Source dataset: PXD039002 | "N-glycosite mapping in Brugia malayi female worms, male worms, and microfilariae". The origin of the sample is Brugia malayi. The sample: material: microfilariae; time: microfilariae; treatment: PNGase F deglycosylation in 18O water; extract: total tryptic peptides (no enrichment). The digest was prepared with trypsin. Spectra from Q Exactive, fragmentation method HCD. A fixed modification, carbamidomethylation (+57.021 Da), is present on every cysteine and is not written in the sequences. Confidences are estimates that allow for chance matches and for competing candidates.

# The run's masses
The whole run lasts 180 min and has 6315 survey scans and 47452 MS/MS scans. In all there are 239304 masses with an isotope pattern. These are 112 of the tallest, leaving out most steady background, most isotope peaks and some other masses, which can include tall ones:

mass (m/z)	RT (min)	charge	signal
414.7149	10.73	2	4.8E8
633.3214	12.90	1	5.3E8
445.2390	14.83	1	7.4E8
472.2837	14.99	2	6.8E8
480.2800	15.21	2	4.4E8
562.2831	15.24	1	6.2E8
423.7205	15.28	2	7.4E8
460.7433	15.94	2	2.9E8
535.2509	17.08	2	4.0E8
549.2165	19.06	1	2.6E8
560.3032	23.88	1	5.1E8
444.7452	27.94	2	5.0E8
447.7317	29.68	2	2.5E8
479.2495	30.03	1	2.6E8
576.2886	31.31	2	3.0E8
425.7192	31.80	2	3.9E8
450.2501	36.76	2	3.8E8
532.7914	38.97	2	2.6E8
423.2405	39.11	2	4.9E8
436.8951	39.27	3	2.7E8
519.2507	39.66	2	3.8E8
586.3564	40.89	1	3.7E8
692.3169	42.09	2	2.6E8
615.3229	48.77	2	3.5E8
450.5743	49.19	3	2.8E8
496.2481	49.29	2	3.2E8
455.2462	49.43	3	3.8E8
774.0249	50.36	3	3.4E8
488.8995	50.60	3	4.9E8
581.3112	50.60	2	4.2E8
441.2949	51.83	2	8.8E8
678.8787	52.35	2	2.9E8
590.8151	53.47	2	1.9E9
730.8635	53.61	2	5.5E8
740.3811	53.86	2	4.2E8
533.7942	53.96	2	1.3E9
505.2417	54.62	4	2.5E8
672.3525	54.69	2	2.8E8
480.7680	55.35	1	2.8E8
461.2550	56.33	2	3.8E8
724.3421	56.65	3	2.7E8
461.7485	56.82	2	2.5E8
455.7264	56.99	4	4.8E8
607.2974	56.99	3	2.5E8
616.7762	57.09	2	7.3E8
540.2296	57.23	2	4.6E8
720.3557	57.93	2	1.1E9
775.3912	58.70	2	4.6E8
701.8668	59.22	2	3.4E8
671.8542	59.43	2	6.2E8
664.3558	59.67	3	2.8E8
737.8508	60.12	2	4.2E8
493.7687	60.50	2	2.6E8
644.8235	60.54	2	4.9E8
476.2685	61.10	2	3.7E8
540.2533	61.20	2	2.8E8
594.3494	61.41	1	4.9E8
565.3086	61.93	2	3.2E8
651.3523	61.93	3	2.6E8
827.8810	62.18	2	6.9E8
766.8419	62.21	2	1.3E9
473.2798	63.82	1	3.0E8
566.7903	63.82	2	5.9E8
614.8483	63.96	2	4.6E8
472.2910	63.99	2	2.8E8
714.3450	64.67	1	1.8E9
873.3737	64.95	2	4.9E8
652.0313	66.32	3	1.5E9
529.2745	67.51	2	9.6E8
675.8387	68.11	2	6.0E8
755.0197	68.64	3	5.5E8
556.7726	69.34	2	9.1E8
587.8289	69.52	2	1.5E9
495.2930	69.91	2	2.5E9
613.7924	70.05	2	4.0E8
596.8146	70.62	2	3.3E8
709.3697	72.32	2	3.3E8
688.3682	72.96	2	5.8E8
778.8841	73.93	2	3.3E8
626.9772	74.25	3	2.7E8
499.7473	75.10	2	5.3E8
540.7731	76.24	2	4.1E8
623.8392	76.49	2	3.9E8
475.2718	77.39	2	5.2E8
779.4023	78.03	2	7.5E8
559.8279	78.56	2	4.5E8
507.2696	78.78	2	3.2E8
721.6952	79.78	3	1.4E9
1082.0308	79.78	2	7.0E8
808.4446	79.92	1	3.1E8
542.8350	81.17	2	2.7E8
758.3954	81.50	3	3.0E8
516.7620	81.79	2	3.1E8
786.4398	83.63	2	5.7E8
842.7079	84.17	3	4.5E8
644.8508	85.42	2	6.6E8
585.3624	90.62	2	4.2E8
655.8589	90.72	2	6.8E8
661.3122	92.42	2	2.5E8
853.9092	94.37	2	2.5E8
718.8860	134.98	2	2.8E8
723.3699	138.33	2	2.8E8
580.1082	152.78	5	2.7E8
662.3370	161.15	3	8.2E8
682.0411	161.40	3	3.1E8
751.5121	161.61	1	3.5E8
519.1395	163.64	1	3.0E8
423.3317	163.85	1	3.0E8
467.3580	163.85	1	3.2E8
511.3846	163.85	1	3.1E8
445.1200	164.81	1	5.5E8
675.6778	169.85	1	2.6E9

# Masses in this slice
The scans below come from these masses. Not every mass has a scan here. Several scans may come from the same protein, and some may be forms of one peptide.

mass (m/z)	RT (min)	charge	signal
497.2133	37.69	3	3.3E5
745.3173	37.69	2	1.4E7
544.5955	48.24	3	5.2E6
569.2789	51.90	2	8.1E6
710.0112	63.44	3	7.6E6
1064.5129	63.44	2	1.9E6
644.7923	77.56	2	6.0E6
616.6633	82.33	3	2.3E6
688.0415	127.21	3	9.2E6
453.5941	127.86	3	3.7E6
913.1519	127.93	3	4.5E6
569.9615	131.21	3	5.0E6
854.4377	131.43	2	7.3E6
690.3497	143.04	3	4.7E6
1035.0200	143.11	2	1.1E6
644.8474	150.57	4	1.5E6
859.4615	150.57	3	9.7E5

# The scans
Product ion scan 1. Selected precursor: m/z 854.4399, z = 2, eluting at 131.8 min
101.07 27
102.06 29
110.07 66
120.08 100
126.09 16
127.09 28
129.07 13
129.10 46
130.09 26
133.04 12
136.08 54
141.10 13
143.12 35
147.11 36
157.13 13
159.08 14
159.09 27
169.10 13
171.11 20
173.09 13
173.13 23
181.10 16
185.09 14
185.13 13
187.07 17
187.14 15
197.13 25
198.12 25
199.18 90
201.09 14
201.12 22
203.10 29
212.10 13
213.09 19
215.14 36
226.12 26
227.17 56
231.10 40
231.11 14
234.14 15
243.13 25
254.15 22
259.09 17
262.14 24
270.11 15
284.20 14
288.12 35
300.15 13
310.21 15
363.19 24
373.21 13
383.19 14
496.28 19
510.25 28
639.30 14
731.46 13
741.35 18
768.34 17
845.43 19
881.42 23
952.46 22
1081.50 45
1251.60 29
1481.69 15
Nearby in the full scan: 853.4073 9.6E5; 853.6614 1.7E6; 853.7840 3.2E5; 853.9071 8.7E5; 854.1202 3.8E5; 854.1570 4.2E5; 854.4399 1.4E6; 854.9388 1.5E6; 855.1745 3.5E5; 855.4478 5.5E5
Peaks accounted for:
147.11 → y1 +K
262.14 → y2 +D
363.19 → y3 +T
510.25 → y4 +F
639.30 → y5 +E
768.34 → y6 +E
881.42 → y7 +L
952.46 → y8 +A
1081.50 → y9 +E
1251.60 → y11 +GI
1481.69 → y13 +TE
741.35 → y13 2+
227.17 → b2 +LL
129.10 → y1-H2O
130.09 → y1-NH3
310.21 → b3-H2O
496.28 → b5-H2O
199.18 → a2
845.43 → p-H2O 2+
270.11 → int TEG-H2O
288.12 → int TEG
300.15 → int EGI
102.06 → imm(E)
120.08 → imm(F)
Proposed peptide: LLTEGIEALEEFTDK (0.99)
From: BMA-CNX-1, isoform a (bma-cnx-1, A0A0H5SQ26)

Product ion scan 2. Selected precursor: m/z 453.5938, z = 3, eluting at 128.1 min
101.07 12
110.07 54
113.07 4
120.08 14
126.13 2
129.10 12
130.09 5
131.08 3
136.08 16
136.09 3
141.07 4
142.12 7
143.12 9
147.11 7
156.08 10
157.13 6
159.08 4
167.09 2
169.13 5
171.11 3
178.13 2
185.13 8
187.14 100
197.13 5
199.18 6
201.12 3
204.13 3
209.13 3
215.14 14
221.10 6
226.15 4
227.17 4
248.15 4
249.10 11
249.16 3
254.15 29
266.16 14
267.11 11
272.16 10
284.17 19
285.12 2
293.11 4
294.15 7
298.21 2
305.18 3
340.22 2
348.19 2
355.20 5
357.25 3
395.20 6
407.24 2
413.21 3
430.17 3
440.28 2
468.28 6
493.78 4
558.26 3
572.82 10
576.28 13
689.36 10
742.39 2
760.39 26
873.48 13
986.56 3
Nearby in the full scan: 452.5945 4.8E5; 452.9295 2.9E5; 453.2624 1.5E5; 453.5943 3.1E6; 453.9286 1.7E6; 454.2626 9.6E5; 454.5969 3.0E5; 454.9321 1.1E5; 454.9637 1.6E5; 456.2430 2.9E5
Peaks accounted for:
147.11 → y1 +K
284.17 → y2 +H
413.21 → y3 +E
576.28 → y4 +Y
689.36 → y5 +L
760.39 → y6 +A
873.48 → y7 +I
986.56 → y8 +L
493.78 → y8 2+
572.82 → y10 2+ +GT
215.14 → b2 +TL
272.16 → b3 +G
129.10 → y1-H2O
130.09 → y1-NH3
266.16 → y2-H2O
395.20 → y3-H2O
558.26 → y4-H2O
742.39 → y6-H2O
197.13 → b2-H2O
254.15 → b3-H2O
355.20 → b4-H2O
468.28 → b5-H2O
187.14 → a2
131.08 → int GT-CO
141.07 → int GT-H2O
143.12 → int LG-CO
157.13 → int IA-CO
159.08 → int GT
171.11 → int LG
185.13 → int IA
199.18 → int LI-CO
227.17 → int LI
249.10 → int EH-H2O
267.11 → int EH
293.11 → int YE
298.21 → int LIA
348.19 → int ALY
430.17 → int YEH
110.07 → imm(H)
136.08 → imm(Y)
Proposed peptide: TLGTLIALYEHK (0.99)
From: Glucose-6-phosphate isomerase (bma-gpi-1, A0A0I9NC48)

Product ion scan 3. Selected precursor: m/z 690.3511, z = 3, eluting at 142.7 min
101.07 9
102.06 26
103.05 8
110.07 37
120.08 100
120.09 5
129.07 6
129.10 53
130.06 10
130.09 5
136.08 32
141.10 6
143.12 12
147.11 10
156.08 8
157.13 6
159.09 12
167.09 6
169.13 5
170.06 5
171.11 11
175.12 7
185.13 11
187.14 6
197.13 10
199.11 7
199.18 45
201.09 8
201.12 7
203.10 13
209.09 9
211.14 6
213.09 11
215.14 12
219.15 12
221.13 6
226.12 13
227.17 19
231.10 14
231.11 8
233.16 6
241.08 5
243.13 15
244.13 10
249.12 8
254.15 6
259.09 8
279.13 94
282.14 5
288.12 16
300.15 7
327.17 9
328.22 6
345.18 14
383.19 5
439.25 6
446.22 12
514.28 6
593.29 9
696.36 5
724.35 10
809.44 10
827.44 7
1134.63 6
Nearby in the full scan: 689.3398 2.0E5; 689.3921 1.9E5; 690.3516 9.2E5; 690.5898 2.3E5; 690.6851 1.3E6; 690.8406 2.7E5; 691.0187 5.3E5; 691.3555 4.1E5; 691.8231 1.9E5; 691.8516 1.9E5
Peaks accounted for:
279.13 → y2 +PY
724.35 → y6
227.17 → b2 +LL
328.22 → b3 +T
514.28 → b5 +EG
827.44 → b8 +IEA
439.25 → b4-H2O
809.44 → b8-H2O
199.18 → a2
282.14 → int EGI-H2O
288.12 → int TEG
300.15 → int EGI
327.17 → int TDK-H2O
345.18 → int TDK
446.22 → int TDKT
102.06 → imm(E)
120.08 → imm(F)
136.08 → imm(Y)
Proposed peptide: LLTEGIEALEEFTDKTPY (0.75)
From: BMA-CNX-1, isoform a (bma-cnx-1, A0A0H5SQ26), if the peptide is right

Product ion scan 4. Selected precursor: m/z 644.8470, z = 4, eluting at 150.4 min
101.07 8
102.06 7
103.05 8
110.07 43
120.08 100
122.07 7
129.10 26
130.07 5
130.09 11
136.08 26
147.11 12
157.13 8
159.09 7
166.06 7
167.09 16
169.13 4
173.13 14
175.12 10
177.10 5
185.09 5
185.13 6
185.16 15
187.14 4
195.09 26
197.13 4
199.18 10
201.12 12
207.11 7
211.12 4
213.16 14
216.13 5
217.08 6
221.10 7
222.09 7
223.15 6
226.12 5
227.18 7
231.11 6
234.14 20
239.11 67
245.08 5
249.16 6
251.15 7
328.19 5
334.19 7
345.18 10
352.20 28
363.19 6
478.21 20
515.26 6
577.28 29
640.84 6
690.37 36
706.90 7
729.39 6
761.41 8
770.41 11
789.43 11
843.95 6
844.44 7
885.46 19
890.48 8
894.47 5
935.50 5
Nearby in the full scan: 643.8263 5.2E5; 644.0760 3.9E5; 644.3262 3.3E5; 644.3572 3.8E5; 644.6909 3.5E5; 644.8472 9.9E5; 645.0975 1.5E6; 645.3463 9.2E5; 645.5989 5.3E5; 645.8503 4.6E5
Peaks accounted for:
147.11 → y1 +K
234.14 → y2 +S
363.19 → y3 +E
478.21 → y4 +D
577.28 → y5 +V
690.37 → y6 +L
789.43 → y7 +V
890.48 → y8 +T
239.11 → b2 +TH
352.20 → b3 +L
515.26 → b4 +Y
729.39 → b6 +TL
770.41 → b13 2+
843.95 → b14 2+ +F
894.47 → b15 2+ +T
129.10 → y1-H2O
130.09 → y1-NH3
216.13 → y2-H2O
345.18 → y3-H2O
221.10 → b2-H2O
334.19 → b3-H2O
761.41 → b13-H2O 2+
885.46 → b15-H2O 2+
935.50 → b16-NH3 2+
211.12 → a2
173.13 → int TV-CO
185.16 → int IV-CO
199.18 → int LI-CO
201.12 → int TV
213.16 → int IV
217.08 → int ES
223.15 → int HL-CO
227.18 → int LI
245.08 → int DE
251.15 → int HL
328.19 → int LVD
102.06 → imm(E)
110.07 → imm(H)
120.08 → imm(F)
136.08 → imm(Y)
844.44 → b14 2+ M+1
Proposed peptide: THLYTLIVRPDETFTVLVDESK (0.99)
From: BMA-CNX-1, isoform a (bma-cnx-1, A0A0H5SQ26)

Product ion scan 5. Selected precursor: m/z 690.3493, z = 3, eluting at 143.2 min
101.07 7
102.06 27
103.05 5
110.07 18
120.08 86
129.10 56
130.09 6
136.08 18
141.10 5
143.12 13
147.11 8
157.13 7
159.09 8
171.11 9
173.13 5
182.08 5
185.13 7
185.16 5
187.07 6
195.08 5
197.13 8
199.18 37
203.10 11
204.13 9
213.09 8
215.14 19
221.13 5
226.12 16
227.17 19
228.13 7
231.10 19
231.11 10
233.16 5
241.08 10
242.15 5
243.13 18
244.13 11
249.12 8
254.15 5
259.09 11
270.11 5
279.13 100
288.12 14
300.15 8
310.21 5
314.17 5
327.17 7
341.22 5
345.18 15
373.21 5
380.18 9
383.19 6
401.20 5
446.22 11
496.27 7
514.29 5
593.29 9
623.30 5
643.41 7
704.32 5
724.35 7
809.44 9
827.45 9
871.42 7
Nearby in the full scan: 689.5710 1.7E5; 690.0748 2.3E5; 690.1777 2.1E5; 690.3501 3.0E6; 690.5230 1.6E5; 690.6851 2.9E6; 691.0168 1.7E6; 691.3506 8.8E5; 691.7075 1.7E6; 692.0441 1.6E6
Compared with scan 1, this peptide measures about 361.16 Da heavier. Recurring here: that scan's b2. Moved by the same mass: that scan's y2 to 623.30 (y5 here), y3 to 724.35 (y6 here), y4 to 871.42 (y7 here).
Peaks accounted for:
182.08 → y1 +Y
279.13 → y2 +P
380.18 → y3 +T
623.30 → y5 +DK
724.35 → y6 +T
871.42 → y7 +F
227.17 → b2 +LL
514.29 → b5 +TEG
827.45 → b8 +IEA
310.21 → b3-H2O
496.27 → b5-H2O
809.44 → b8-H2O
199.18 → a2
143.12 → int GI-CO
157.13 → int AL-CO
171.11 → int GI
185.13 → int AL
187.07 → int EG
197.13 → int LT-H2O
203.10 → int TE-CO
213.09 → int TE-H2O
215.14 → int LT
221.13 → int FT-CO
231.10 → int TE
231.11 → int FT-H2O
241.08 → int EE-H2O
243.13 → int IE
244.13 → int DK
249.12 → int FT
259.09 → int EE
270.11 → int TEG-H2O
288.12 → int TEG
300.15 → int EGI
314.17 → int IEA
327.17 → int TDK-H2O
345.18 → int TDK
401.20 → int LTEG
446.22 → int TDKT
102.06 → imm(E)
120.08 → imm(F)
136.08 → imm(Y)
Proposed peptide: LLTEGIEALEEFTDKTPY (0.99)
From: BMA-CNX-1, isoform a (bma-cnx-1, A0A0H5SQ26)

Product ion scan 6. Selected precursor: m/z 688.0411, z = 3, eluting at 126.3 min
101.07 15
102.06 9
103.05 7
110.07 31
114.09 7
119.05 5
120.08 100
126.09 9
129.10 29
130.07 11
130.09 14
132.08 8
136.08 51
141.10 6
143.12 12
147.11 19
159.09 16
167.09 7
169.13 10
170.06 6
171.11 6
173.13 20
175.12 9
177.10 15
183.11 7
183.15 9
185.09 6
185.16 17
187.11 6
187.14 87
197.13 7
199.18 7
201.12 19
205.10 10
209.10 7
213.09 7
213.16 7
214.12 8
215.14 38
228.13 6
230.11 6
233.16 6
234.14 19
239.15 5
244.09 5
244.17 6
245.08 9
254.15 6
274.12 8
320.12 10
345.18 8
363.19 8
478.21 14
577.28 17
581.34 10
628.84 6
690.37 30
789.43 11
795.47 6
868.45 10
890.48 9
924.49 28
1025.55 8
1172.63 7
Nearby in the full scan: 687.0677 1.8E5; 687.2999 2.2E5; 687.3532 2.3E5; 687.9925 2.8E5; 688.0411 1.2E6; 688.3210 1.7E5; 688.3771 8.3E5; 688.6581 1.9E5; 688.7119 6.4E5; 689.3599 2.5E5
Compared with scan 4, this peptide measures about 514.26 Da lighter. Recurring here: that scan's y1, y2, y3, y4, y5, y6, y7 and y8. Moved by the same mass: that scan's b6 to 215.14 (b2 here).
Peaks accounted for:
147.11 → y1 +K
234.14 → y2 +S
363.19 → y3 +E
478.21 → y4 +D
577.28 → y5 +V
690.37 → y6 +L
789.43 → y7 +V
890.48 → y8 +T
924.49 → y16 2+
215.14 → b2 +TL
795.47 → b7
1025.55 → b9 +ET
1172.63 → b10 +F
129.10 → y1-H2O
130.09 → y1-NH3
345.18 → y3-H2O
197.13 → b2-H2O
187.14 → a2
173.13 → int TV-CO
183.11 → int TV-H2O
185.09 → int PD-CO
185.16 → int IV-CO
201.12 → int TV
213.09 → int PD
213.16 → int IV
245.08 → int DE
102.06 → imm(E)
120.08 → imm(F)
Proposed peptide: TLIVRPDETFTVLVDESK (0.99)
From: BMA-CNX-1, isoform a (bma-cnx-1, A0A0H5SQ26)

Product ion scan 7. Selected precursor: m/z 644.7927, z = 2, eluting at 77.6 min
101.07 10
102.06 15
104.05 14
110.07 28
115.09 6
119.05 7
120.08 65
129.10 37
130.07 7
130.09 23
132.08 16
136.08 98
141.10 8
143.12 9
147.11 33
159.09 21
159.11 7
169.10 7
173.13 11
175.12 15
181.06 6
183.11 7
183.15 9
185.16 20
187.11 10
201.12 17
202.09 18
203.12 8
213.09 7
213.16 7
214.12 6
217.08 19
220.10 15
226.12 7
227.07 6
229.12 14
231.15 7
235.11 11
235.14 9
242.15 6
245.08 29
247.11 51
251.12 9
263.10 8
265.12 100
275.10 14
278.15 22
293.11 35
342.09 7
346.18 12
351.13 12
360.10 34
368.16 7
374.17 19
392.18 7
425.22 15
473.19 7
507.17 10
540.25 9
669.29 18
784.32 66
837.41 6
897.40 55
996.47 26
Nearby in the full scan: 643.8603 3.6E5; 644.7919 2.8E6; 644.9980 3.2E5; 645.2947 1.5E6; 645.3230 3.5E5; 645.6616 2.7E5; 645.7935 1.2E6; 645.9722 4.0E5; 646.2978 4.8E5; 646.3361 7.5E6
Peaks accounted for:
147.11 → y1 +K
278.15 → y2 +M
425.22 → y3 +F
540.25 → y4 +D
669.29 → y5 +E
784.32 → y6 +D
897.40 → y7 +I
996.47 → y8 +V
293.11 → b2 +EY
392.18 → b3 +V
129.10 → y1-H2O
130.09 → y1-NH3
275.10 → b2-H2O
374.17 → b3-H2O
102.06 → a1
265.12 → a2
185.16 → int VI-CO
201.12 → int ID-CO
213.16 → int VI
217.08 → int DE-CO
227.07 → int DE-H2O
229.12 → int ID
235.11 → int DF-CO
245.08 → int DE
263.10 → int DF
342.09 → int DED-H2O
360.10 → int DED
473.19 → int IDED
507.17 → int DEDF
104.05 → imm(M)
120.08 → imm(F)
136.08 → imm(Y)
Proposed peptide: EYVIDEDFMK (0.99)
From: BMA-RPT-4 (bma-rpt-4, A0A0K0JAR2)

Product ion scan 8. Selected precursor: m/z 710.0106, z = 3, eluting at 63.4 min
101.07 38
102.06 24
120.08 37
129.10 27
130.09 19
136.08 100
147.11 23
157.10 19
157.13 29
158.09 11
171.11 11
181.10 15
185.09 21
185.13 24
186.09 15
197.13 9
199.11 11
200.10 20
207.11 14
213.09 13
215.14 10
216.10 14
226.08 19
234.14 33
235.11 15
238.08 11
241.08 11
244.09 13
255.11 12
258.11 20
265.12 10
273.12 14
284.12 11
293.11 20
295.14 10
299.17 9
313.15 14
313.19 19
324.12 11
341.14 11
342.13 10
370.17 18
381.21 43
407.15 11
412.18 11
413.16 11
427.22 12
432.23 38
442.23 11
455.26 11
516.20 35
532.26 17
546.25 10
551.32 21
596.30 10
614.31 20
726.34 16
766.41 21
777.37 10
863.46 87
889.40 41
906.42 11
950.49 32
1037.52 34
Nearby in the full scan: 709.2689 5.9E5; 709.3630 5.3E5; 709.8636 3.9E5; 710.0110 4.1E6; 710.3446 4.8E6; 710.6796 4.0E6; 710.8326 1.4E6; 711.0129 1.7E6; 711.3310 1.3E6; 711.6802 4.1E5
Peaks accounted for:
147.11 → y1 +K
234.14 → y2 +S
381.21 → y3 +F
551.32 → y5 +GI
766.41 → y7 +SQ
863.46 → y8 +P
432.23 → y8 2+
950.49 → y9 +S
1037.52 → y10 +S
185.13 → b2 +LA
313.19 → b3 +Q
442.23 → b4 +E
614.31 → b6 +TA
777.37 → b7 +Y
906.42 → b8 +E
129.10 → y1-H2O
130.09 → y1-NH3
596.30 → b6-H2O
157.13 → a2
157.10 → int SP-CO
158.09 → int NA-CO
171.11 → int GI
185.09 → int SP
186.09 → int NA
200.10 → int AQ
207.11 → int AY-CO
216.10 → int SQ
226.08 → int EN-H2O
235.11 → int AY
244.09 → int EN
255.11 → int NAS-H2O
258.11 → int QE
265.12 → int YE-CO
273.12 → int NAS
293.11 → int YE
295.14 → int PSQ-H2O
299.17 → int QGI
313.15 → int PSQ
370.17 → int PSQG
407.15 → int YEN
101.07 → imm(Q)
102.06 → imm(E)
120.08 → imm(F)
136.08 → imm(Y)
Proposed peptide: LAQETAYENASSPSQGIFSK (0.99)
From: BMA-CNX-1, isoform a (bma-cnx-1, A0A0H5SQ26)

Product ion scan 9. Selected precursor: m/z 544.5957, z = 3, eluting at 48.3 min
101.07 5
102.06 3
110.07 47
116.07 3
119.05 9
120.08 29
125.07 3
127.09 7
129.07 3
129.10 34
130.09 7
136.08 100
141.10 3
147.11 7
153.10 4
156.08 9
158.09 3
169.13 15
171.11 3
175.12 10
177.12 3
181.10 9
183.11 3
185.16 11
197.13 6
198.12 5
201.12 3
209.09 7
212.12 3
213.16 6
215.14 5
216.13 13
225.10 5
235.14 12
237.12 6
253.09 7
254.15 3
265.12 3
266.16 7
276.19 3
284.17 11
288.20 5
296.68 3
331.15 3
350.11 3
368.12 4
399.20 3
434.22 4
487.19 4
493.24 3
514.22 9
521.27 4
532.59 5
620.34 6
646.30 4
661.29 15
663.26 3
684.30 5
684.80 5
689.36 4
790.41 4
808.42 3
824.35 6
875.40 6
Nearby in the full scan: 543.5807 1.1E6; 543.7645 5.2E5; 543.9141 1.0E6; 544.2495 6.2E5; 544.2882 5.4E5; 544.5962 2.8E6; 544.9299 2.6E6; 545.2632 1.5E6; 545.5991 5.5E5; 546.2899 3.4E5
Peaks accounted for:
147.11 → y1 +K
284.17 → y2 +H
399.20 → y3 +D
514.22 → y4 +D
661.29 → y5 +F
331.15 → y5 2+
824.35 → y6 +Y
209.09 → b2 +[Gln->pyro-Glu]-QP
521.27 → b5 +SKP
620.34 → b6 +V
808.42 → b8 +ST
129.10 → y1-H2O
130.09 → y1-NH3
266.16 → y2-H2O
689.36 → b7-H2O
790.41 → b8-H2O
181.10 → a2
169.13 → int PV-CO
197.13 → int PV
198.12 → int SK-H2O
216.13 → int SK
225.10 → int DH-CO
237.12 → int TY-CO
253.09 → int DH
265.12 → int TY
368.12 → int DDH
101.07 → imm(Q)
110.07 → imm(H)
120.08 → imm(F)
136.08 → imm(Y)
Proposed peptide: [Gln->pyro-Glu]-QPSKPVSTYFDDHK (0.99)
From: BMA-CNX-1, isoform a (bma-cnx-1, A0A0H5SQ26)

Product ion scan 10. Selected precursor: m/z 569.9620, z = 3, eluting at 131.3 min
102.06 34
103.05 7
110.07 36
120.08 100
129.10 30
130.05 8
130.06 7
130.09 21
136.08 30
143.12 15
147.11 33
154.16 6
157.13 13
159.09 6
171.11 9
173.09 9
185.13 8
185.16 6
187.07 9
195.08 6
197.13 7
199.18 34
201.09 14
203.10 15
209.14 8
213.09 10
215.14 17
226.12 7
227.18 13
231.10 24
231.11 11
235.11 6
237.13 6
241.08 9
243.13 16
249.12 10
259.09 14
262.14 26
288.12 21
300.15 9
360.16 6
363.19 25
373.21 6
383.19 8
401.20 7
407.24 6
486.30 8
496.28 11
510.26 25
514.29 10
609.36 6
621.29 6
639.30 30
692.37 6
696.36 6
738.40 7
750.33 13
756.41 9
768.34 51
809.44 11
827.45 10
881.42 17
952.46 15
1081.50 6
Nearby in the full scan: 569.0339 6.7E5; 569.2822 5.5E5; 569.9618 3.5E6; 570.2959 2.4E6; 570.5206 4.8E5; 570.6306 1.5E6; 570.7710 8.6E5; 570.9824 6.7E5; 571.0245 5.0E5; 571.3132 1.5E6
The same neutral mass as scan 1, in a different charge state. The peaks in common include scan 1's y2, y3, y4, y5, y6, y7, y8 and y9.
Peaks accounted for:
147.11 → y1 +K
262.14 → y2 +D
363.19 → y3 +T
510.26 → y4 +F
639.30 → y5 +E
768.34 → y6 +E
881.42 → y7 +L
952.46 → y8 +A
1081.50 → y9 +E
227.18 → b2 +LL
514.29 → b5 +TEG
756.41 → b7 +IE
827.45 → b8 +A
129.10 → y1-H2O
130.09 → y1-NH3
173.09 → y3-H2O 2+
621.29 → y5-H2O
750.33 → y6-H2O
496.28 → b5-H2O
609.36 → b6-H2O
738.40 → b7-H2O
809.44 → b8-H2O
199.18 → a2
143.12 → int GI-CO
157.13 → int AL-CO
171.11 → int GI
185.13 → int AL
187.07 → int EG
197.13 → int LT-H2O
201.09 → int EA
203.10 → int TE-CO
213.09 → int TE-H2O
215.14 → int LT
231.10 → int TE
231.11 → int FT-H2O
241.08 → int EE-H2O
243.13 → int IE
249.12 → int FT
259.09 → int EE
288.12 → int TEG
300.15 → int EGI
401.20 → int LTEG
102.06 → imm(E)
120.08 → imm(F)
Proposed peptide: LLTEGIEALEEFTDK (0.99)
From: BMA-CNX-1, isoform a (bma-cnx-1, A0A0H5SQ26)

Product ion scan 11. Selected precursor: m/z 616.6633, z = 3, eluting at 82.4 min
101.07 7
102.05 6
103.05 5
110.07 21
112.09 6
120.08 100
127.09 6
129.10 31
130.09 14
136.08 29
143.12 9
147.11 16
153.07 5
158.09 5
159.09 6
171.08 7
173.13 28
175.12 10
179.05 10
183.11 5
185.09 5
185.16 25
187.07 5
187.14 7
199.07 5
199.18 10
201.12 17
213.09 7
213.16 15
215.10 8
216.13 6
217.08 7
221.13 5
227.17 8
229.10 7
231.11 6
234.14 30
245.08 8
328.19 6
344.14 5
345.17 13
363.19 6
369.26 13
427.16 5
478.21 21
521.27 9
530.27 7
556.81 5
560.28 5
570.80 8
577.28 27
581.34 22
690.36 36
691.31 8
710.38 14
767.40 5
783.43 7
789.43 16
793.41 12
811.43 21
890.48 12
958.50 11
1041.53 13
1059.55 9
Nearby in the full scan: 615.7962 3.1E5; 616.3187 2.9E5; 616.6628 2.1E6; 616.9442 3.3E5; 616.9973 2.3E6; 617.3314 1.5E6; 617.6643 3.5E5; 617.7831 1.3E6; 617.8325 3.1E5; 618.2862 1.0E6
Compared with scan 6, this peptide measures about 214.13 Da lighter. Recurring here: that scan's y1, y2, y3, y4, y5, y6, y7 and y8. Moved by the same mass: that scan's b7 to 581.34 (b5 here), b9 to 811.43 (b7 here), b10 to 958.50 (b8 here).
Peaks accounted for:
147.11 → y1 +K
234.14 → y2 +S
363.19 → y3 +E
478.21 → y4 +D
577.28 → y5 +V
690.36 → y6 +L
789.43 → y7 +V
890.48 → y8 +T
213.16 → b2 +IV
369.26 → b3 +R
581.34 → b5 +PD
710.38 → b6 +E
811.43 → b7 +T
958.50 → b8 +F
1059.55 → b9 +T
530.27 → b9 2+
129.10 → y1-H2O
130.09 → y1-NH3
216.13 → y2-H2O
345.17 → y3-H2O
793.41 → b7-H2O
1041.53 → b9-H2O
521.27 → b9-H2O 2+
570.80 → b10-H2O 2+
185.16 → a2
783.43 → a7
173.13 → int TV-CO
183.11 → int TV-H2O
185.09 → int PD-CO
199.07 → int ES-H2O
201.12 → int TV
213.09 → int PD
215.10 → int VD
217.08 → int ES
245.08 → int DE
328.19 → int LVD
344.14 → int VDE
102.05 → imm(E)
112.09 → imm(R-NH3)
120.08 → imm(F)
Proposed peptide: IVRPDETFTVLVDESK (0.99)
From: BMA-CNX-1, isoform a (bma-cnx-1, A0A0H5SQ26)

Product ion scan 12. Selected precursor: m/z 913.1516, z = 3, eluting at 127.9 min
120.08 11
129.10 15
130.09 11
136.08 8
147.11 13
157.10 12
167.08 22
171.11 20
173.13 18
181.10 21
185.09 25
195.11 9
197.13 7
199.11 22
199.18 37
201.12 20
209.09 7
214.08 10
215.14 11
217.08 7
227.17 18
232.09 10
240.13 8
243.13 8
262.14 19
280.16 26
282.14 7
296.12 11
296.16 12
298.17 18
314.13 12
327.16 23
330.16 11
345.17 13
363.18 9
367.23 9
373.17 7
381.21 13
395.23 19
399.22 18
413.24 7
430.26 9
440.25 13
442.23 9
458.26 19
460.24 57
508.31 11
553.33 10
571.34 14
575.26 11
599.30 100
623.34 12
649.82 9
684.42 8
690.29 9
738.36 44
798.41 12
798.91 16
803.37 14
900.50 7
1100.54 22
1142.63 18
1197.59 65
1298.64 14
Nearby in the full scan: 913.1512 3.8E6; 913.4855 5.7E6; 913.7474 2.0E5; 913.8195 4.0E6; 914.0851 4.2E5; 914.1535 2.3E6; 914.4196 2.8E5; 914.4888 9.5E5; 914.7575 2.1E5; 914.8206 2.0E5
Peaks accounted for:
147.11 → y1 +K
262.14 → y2 +D
363.18 → y3 +T
460.24 → y4 +P
575.26 → y5 +D
690.29 → y6 +D
803.37 → y7 +I
1100.54 → y10 +PTV
1197.59 → y11 +P
599.30 → y11 2+
1298.64 → y12 +T
649.82 → y12 2+
798.41 → y15 2+ +PSI
227.17 → b2 +LI
458.26 → b5 +SGS
571.34 → b6 +L
684.42 → b7 +I
900.50 → b9 +TD
1142.63 → b11 +LE
129.10 → y1-H2O
130.09 → y1-NH3
345.17 → y3-H2O
442.23 → y4-H2O
440.25 → b5-H2O
553.33 → b6-H2O
199.18 → a2
430.26 → a5
157.10 → int PS-CO
167.08 → int PS-H2O
171.11 → int TP-CO
173.13 → int IS-CO
181.10 → int TP-H2O
185.09 → int PS
195.11 → int PP
197.13 → int IT-H2O
199.11 → int TP
201.12 → int IS
214.08 → int SGS-H2O
215.14 → int IT
217.08 → int TD
232.09 → int SGS
243.13 → int LE
280.16 → int PSI-H2O
296.12 → int EPS-H2O
296.16 → int TPP
298.17 → int PSI
314.13 → int EPS
330.16 → int ITD
395.23 → int PPTV
399.22 → int PSIT
508.31 → int PPTVI
623.34 → int PPTVID
798.91 → y15 2+ M+1
Proposed peptide: LISGSLITDLEPSITPPTVIDDPTDK (0.99)
From: BMA-CNX-1, isoform a (bma-cnx-1, A0A0H5SQ26)

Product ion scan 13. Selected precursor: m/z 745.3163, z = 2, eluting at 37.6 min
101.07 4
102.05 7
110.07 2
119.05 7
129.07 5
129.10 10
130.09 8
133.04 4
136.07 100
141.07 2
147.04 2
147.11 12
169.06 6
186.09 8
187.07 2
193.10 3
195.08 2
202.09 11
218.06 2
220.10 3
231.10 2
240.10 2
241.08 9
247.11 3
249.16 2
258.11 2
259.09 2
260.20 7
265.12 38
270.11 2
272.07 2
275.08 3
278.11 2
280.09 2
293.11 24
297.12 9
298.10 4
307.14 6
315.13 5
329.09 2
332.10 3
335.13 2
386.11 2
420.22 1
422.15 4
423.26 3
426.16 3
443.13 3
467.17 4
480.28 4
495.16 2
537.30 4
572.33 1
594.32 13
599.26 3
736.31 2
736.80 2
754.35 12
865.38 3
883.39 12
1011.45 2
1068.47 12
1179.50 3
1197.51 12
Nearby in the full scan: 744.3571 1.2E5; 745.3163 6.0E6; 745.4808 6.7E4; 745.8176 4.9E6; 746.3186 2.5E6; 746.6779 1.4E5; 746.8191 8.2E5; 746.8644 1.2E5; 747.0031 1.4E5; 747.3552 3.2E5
Peaks accounted for:
147.11 → y1 +K
260.20 → y2 +L
423.26 → y3 +Y
480.28 → y4 +G
537.30 → y5 +G
594.32 → y6 +G
754.35 → y7 +C
883.39 → y8 +E
1011.45 → y9 +Q
1068.47 → y10 +G
1197.51 → y11 +E
599.26 → y11 2+
293.11 → b2 +YE
422.15 → b3 +E
129.10 → y1-H2O
130.09 → y1-NH3
865.38 → y8-H2O
1179.50 → y11-H2O
265.12 → a2
736.31 → p-H2O 2+
736.80 → p-NH3 2+
169.06 → int EG-H2O
186.09 → int GQ
187.07 → int EG
218.06 → int CG
231.10 → int EE-CO
240.10 → int QE-H2O
241.08 → int EE-H2O
258.11 → int QE
259.09 → int EE
275.08 → int CGG
278.11 → int GGY
297.12 → int EGQ-H2O
315.13 → int EGQ
332.10 → int CGGG
335.13 → int GGGY
101.07 → imm(Q)
102.05 → imm(E)
133.04 → imm(C(cam))
136.07 → imm(Y)
Proposed peptide: YEEGQECGGGYLK (0.99)
From: BMA-CNX-1, isoform a (bma-cnx-1, A0A0H5SQ26)

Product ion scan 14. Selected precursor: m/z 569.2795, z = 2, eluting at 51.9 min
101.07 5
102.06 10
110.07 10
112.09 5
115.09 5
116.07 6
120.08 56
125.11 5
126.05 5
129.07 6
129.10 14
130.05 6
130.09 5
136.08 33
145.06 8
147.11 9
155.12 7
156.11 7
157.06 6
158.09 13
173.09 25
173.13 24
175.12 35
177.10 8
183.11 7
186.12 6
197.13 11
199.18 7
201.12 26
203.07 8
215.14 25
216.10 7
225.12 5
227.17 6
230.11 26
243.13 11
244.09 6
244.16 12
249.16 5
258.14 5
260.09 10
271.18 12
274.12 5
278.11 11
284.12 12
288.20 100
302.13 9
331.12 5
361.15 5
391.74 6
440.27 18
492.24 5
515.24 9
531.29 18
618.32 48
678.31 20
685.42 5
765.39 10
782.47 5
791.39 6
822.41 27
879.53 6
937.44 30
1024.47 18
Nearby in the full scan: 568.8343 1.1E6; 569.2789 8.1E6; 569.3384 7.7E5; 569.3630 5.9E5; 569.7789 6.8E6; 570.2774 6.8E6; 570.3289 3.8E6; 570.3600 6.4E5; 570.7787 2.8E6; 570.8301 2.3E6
Peaks accounted for:
175.12 → y1 +R
288.20 → y2 +L
531.29 → y5 +GAD
618.32 → y6 +S
765.39 → y7 +F
822.41 → y8 +G
937.44 → y9 +D
1024.47 → y10 +S
201.12 → b2 +LS
158.09 → y1-NH3
271.18 → y2-NH3
183.11 → b2-H2O
173.13 → a2
101.07 → int GA-CO
129.07 → int GA
145.06 → int SG
203.07 → int SD
216.10 → int SGA
244.09 → int GAD
260.09 → int SDG
331.12 → int SGAD
112.09 → imm(R-NH3)
120.08 → imm(F)
Proposed peptide: LSDGFSGADLR (0.99)
From: BMA-RPT-4 (bma-rpt-4, A0A0K0JAR2)

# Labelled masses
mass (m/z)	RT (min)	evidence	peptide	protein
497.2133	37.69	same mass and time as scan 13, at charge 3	YEEGQECGGGYLK	bma-cnx-1
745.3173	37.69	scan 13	YEEGQECGGGYLK	bma-cnx-1
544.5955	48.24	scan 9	[Gln->pyro-Glu]-QPSKPVSTYFDDHK	bma-cnx-1
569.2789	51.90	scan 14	LSDGFSGADLR	bma-rpt-4
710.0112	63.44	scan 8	LAQETAYENASSPSQGIFSK	bma-cnx-1
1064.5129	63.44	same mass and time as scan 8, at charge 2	LAQETAYENASSPSQGIFSK	bma-cnx-1
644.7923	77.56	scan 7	EYVIDEDFMK	bma-rpt-4
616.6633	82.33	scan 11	IVRPDETFTVLVDESK	bma-cnx-1
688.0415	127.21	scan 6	TLIVRPDETFTVLVDESK	bma-cnx-1
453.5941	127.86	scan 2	TLGTLIALYEHK	bma-gpi-1
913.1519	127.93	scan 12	LISGSLITDLEPSITPPTVIDDPTDK	bma-cnx-1
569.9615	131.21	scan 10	LLTEGIEALEEFTDK	bma-cnx-1
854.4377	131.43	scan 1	LLTEGIEALEEFTDK	bma-cnx-1
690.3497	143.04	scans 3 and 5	LLTEGIEALEEFTDKTPY	bma-cnx-1
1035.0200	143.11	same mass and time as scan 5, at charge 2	LLTEGIEALEEFTDKTPY	bma-cnx-1
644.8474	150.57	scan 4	THLYTLIVRPDETFTVLVDESK	bma-cnx-1
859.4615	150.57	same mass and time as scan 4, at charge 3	THLYTLIVRPDETFTVLVDESK	bma-cnx-1

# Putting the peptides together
- Scans 1, 4, 5, 6, 8, 9, 10, 11, 12 and 13: 9 peptides of BMA-CNX-1, isoform a (bma-cnx-1, A0A0H5SQ26). These scans cover residues 159-189, 225-286 and 463-482 of its 606 residues. Scan 3 may belong here too.
- Scans 7 and 14: 2 peptides of BMA-RPT-4 (bma-rpt-4, A0A0K0JAR2). These scans cover residues 342-352 and 368-377 of its 467 residues.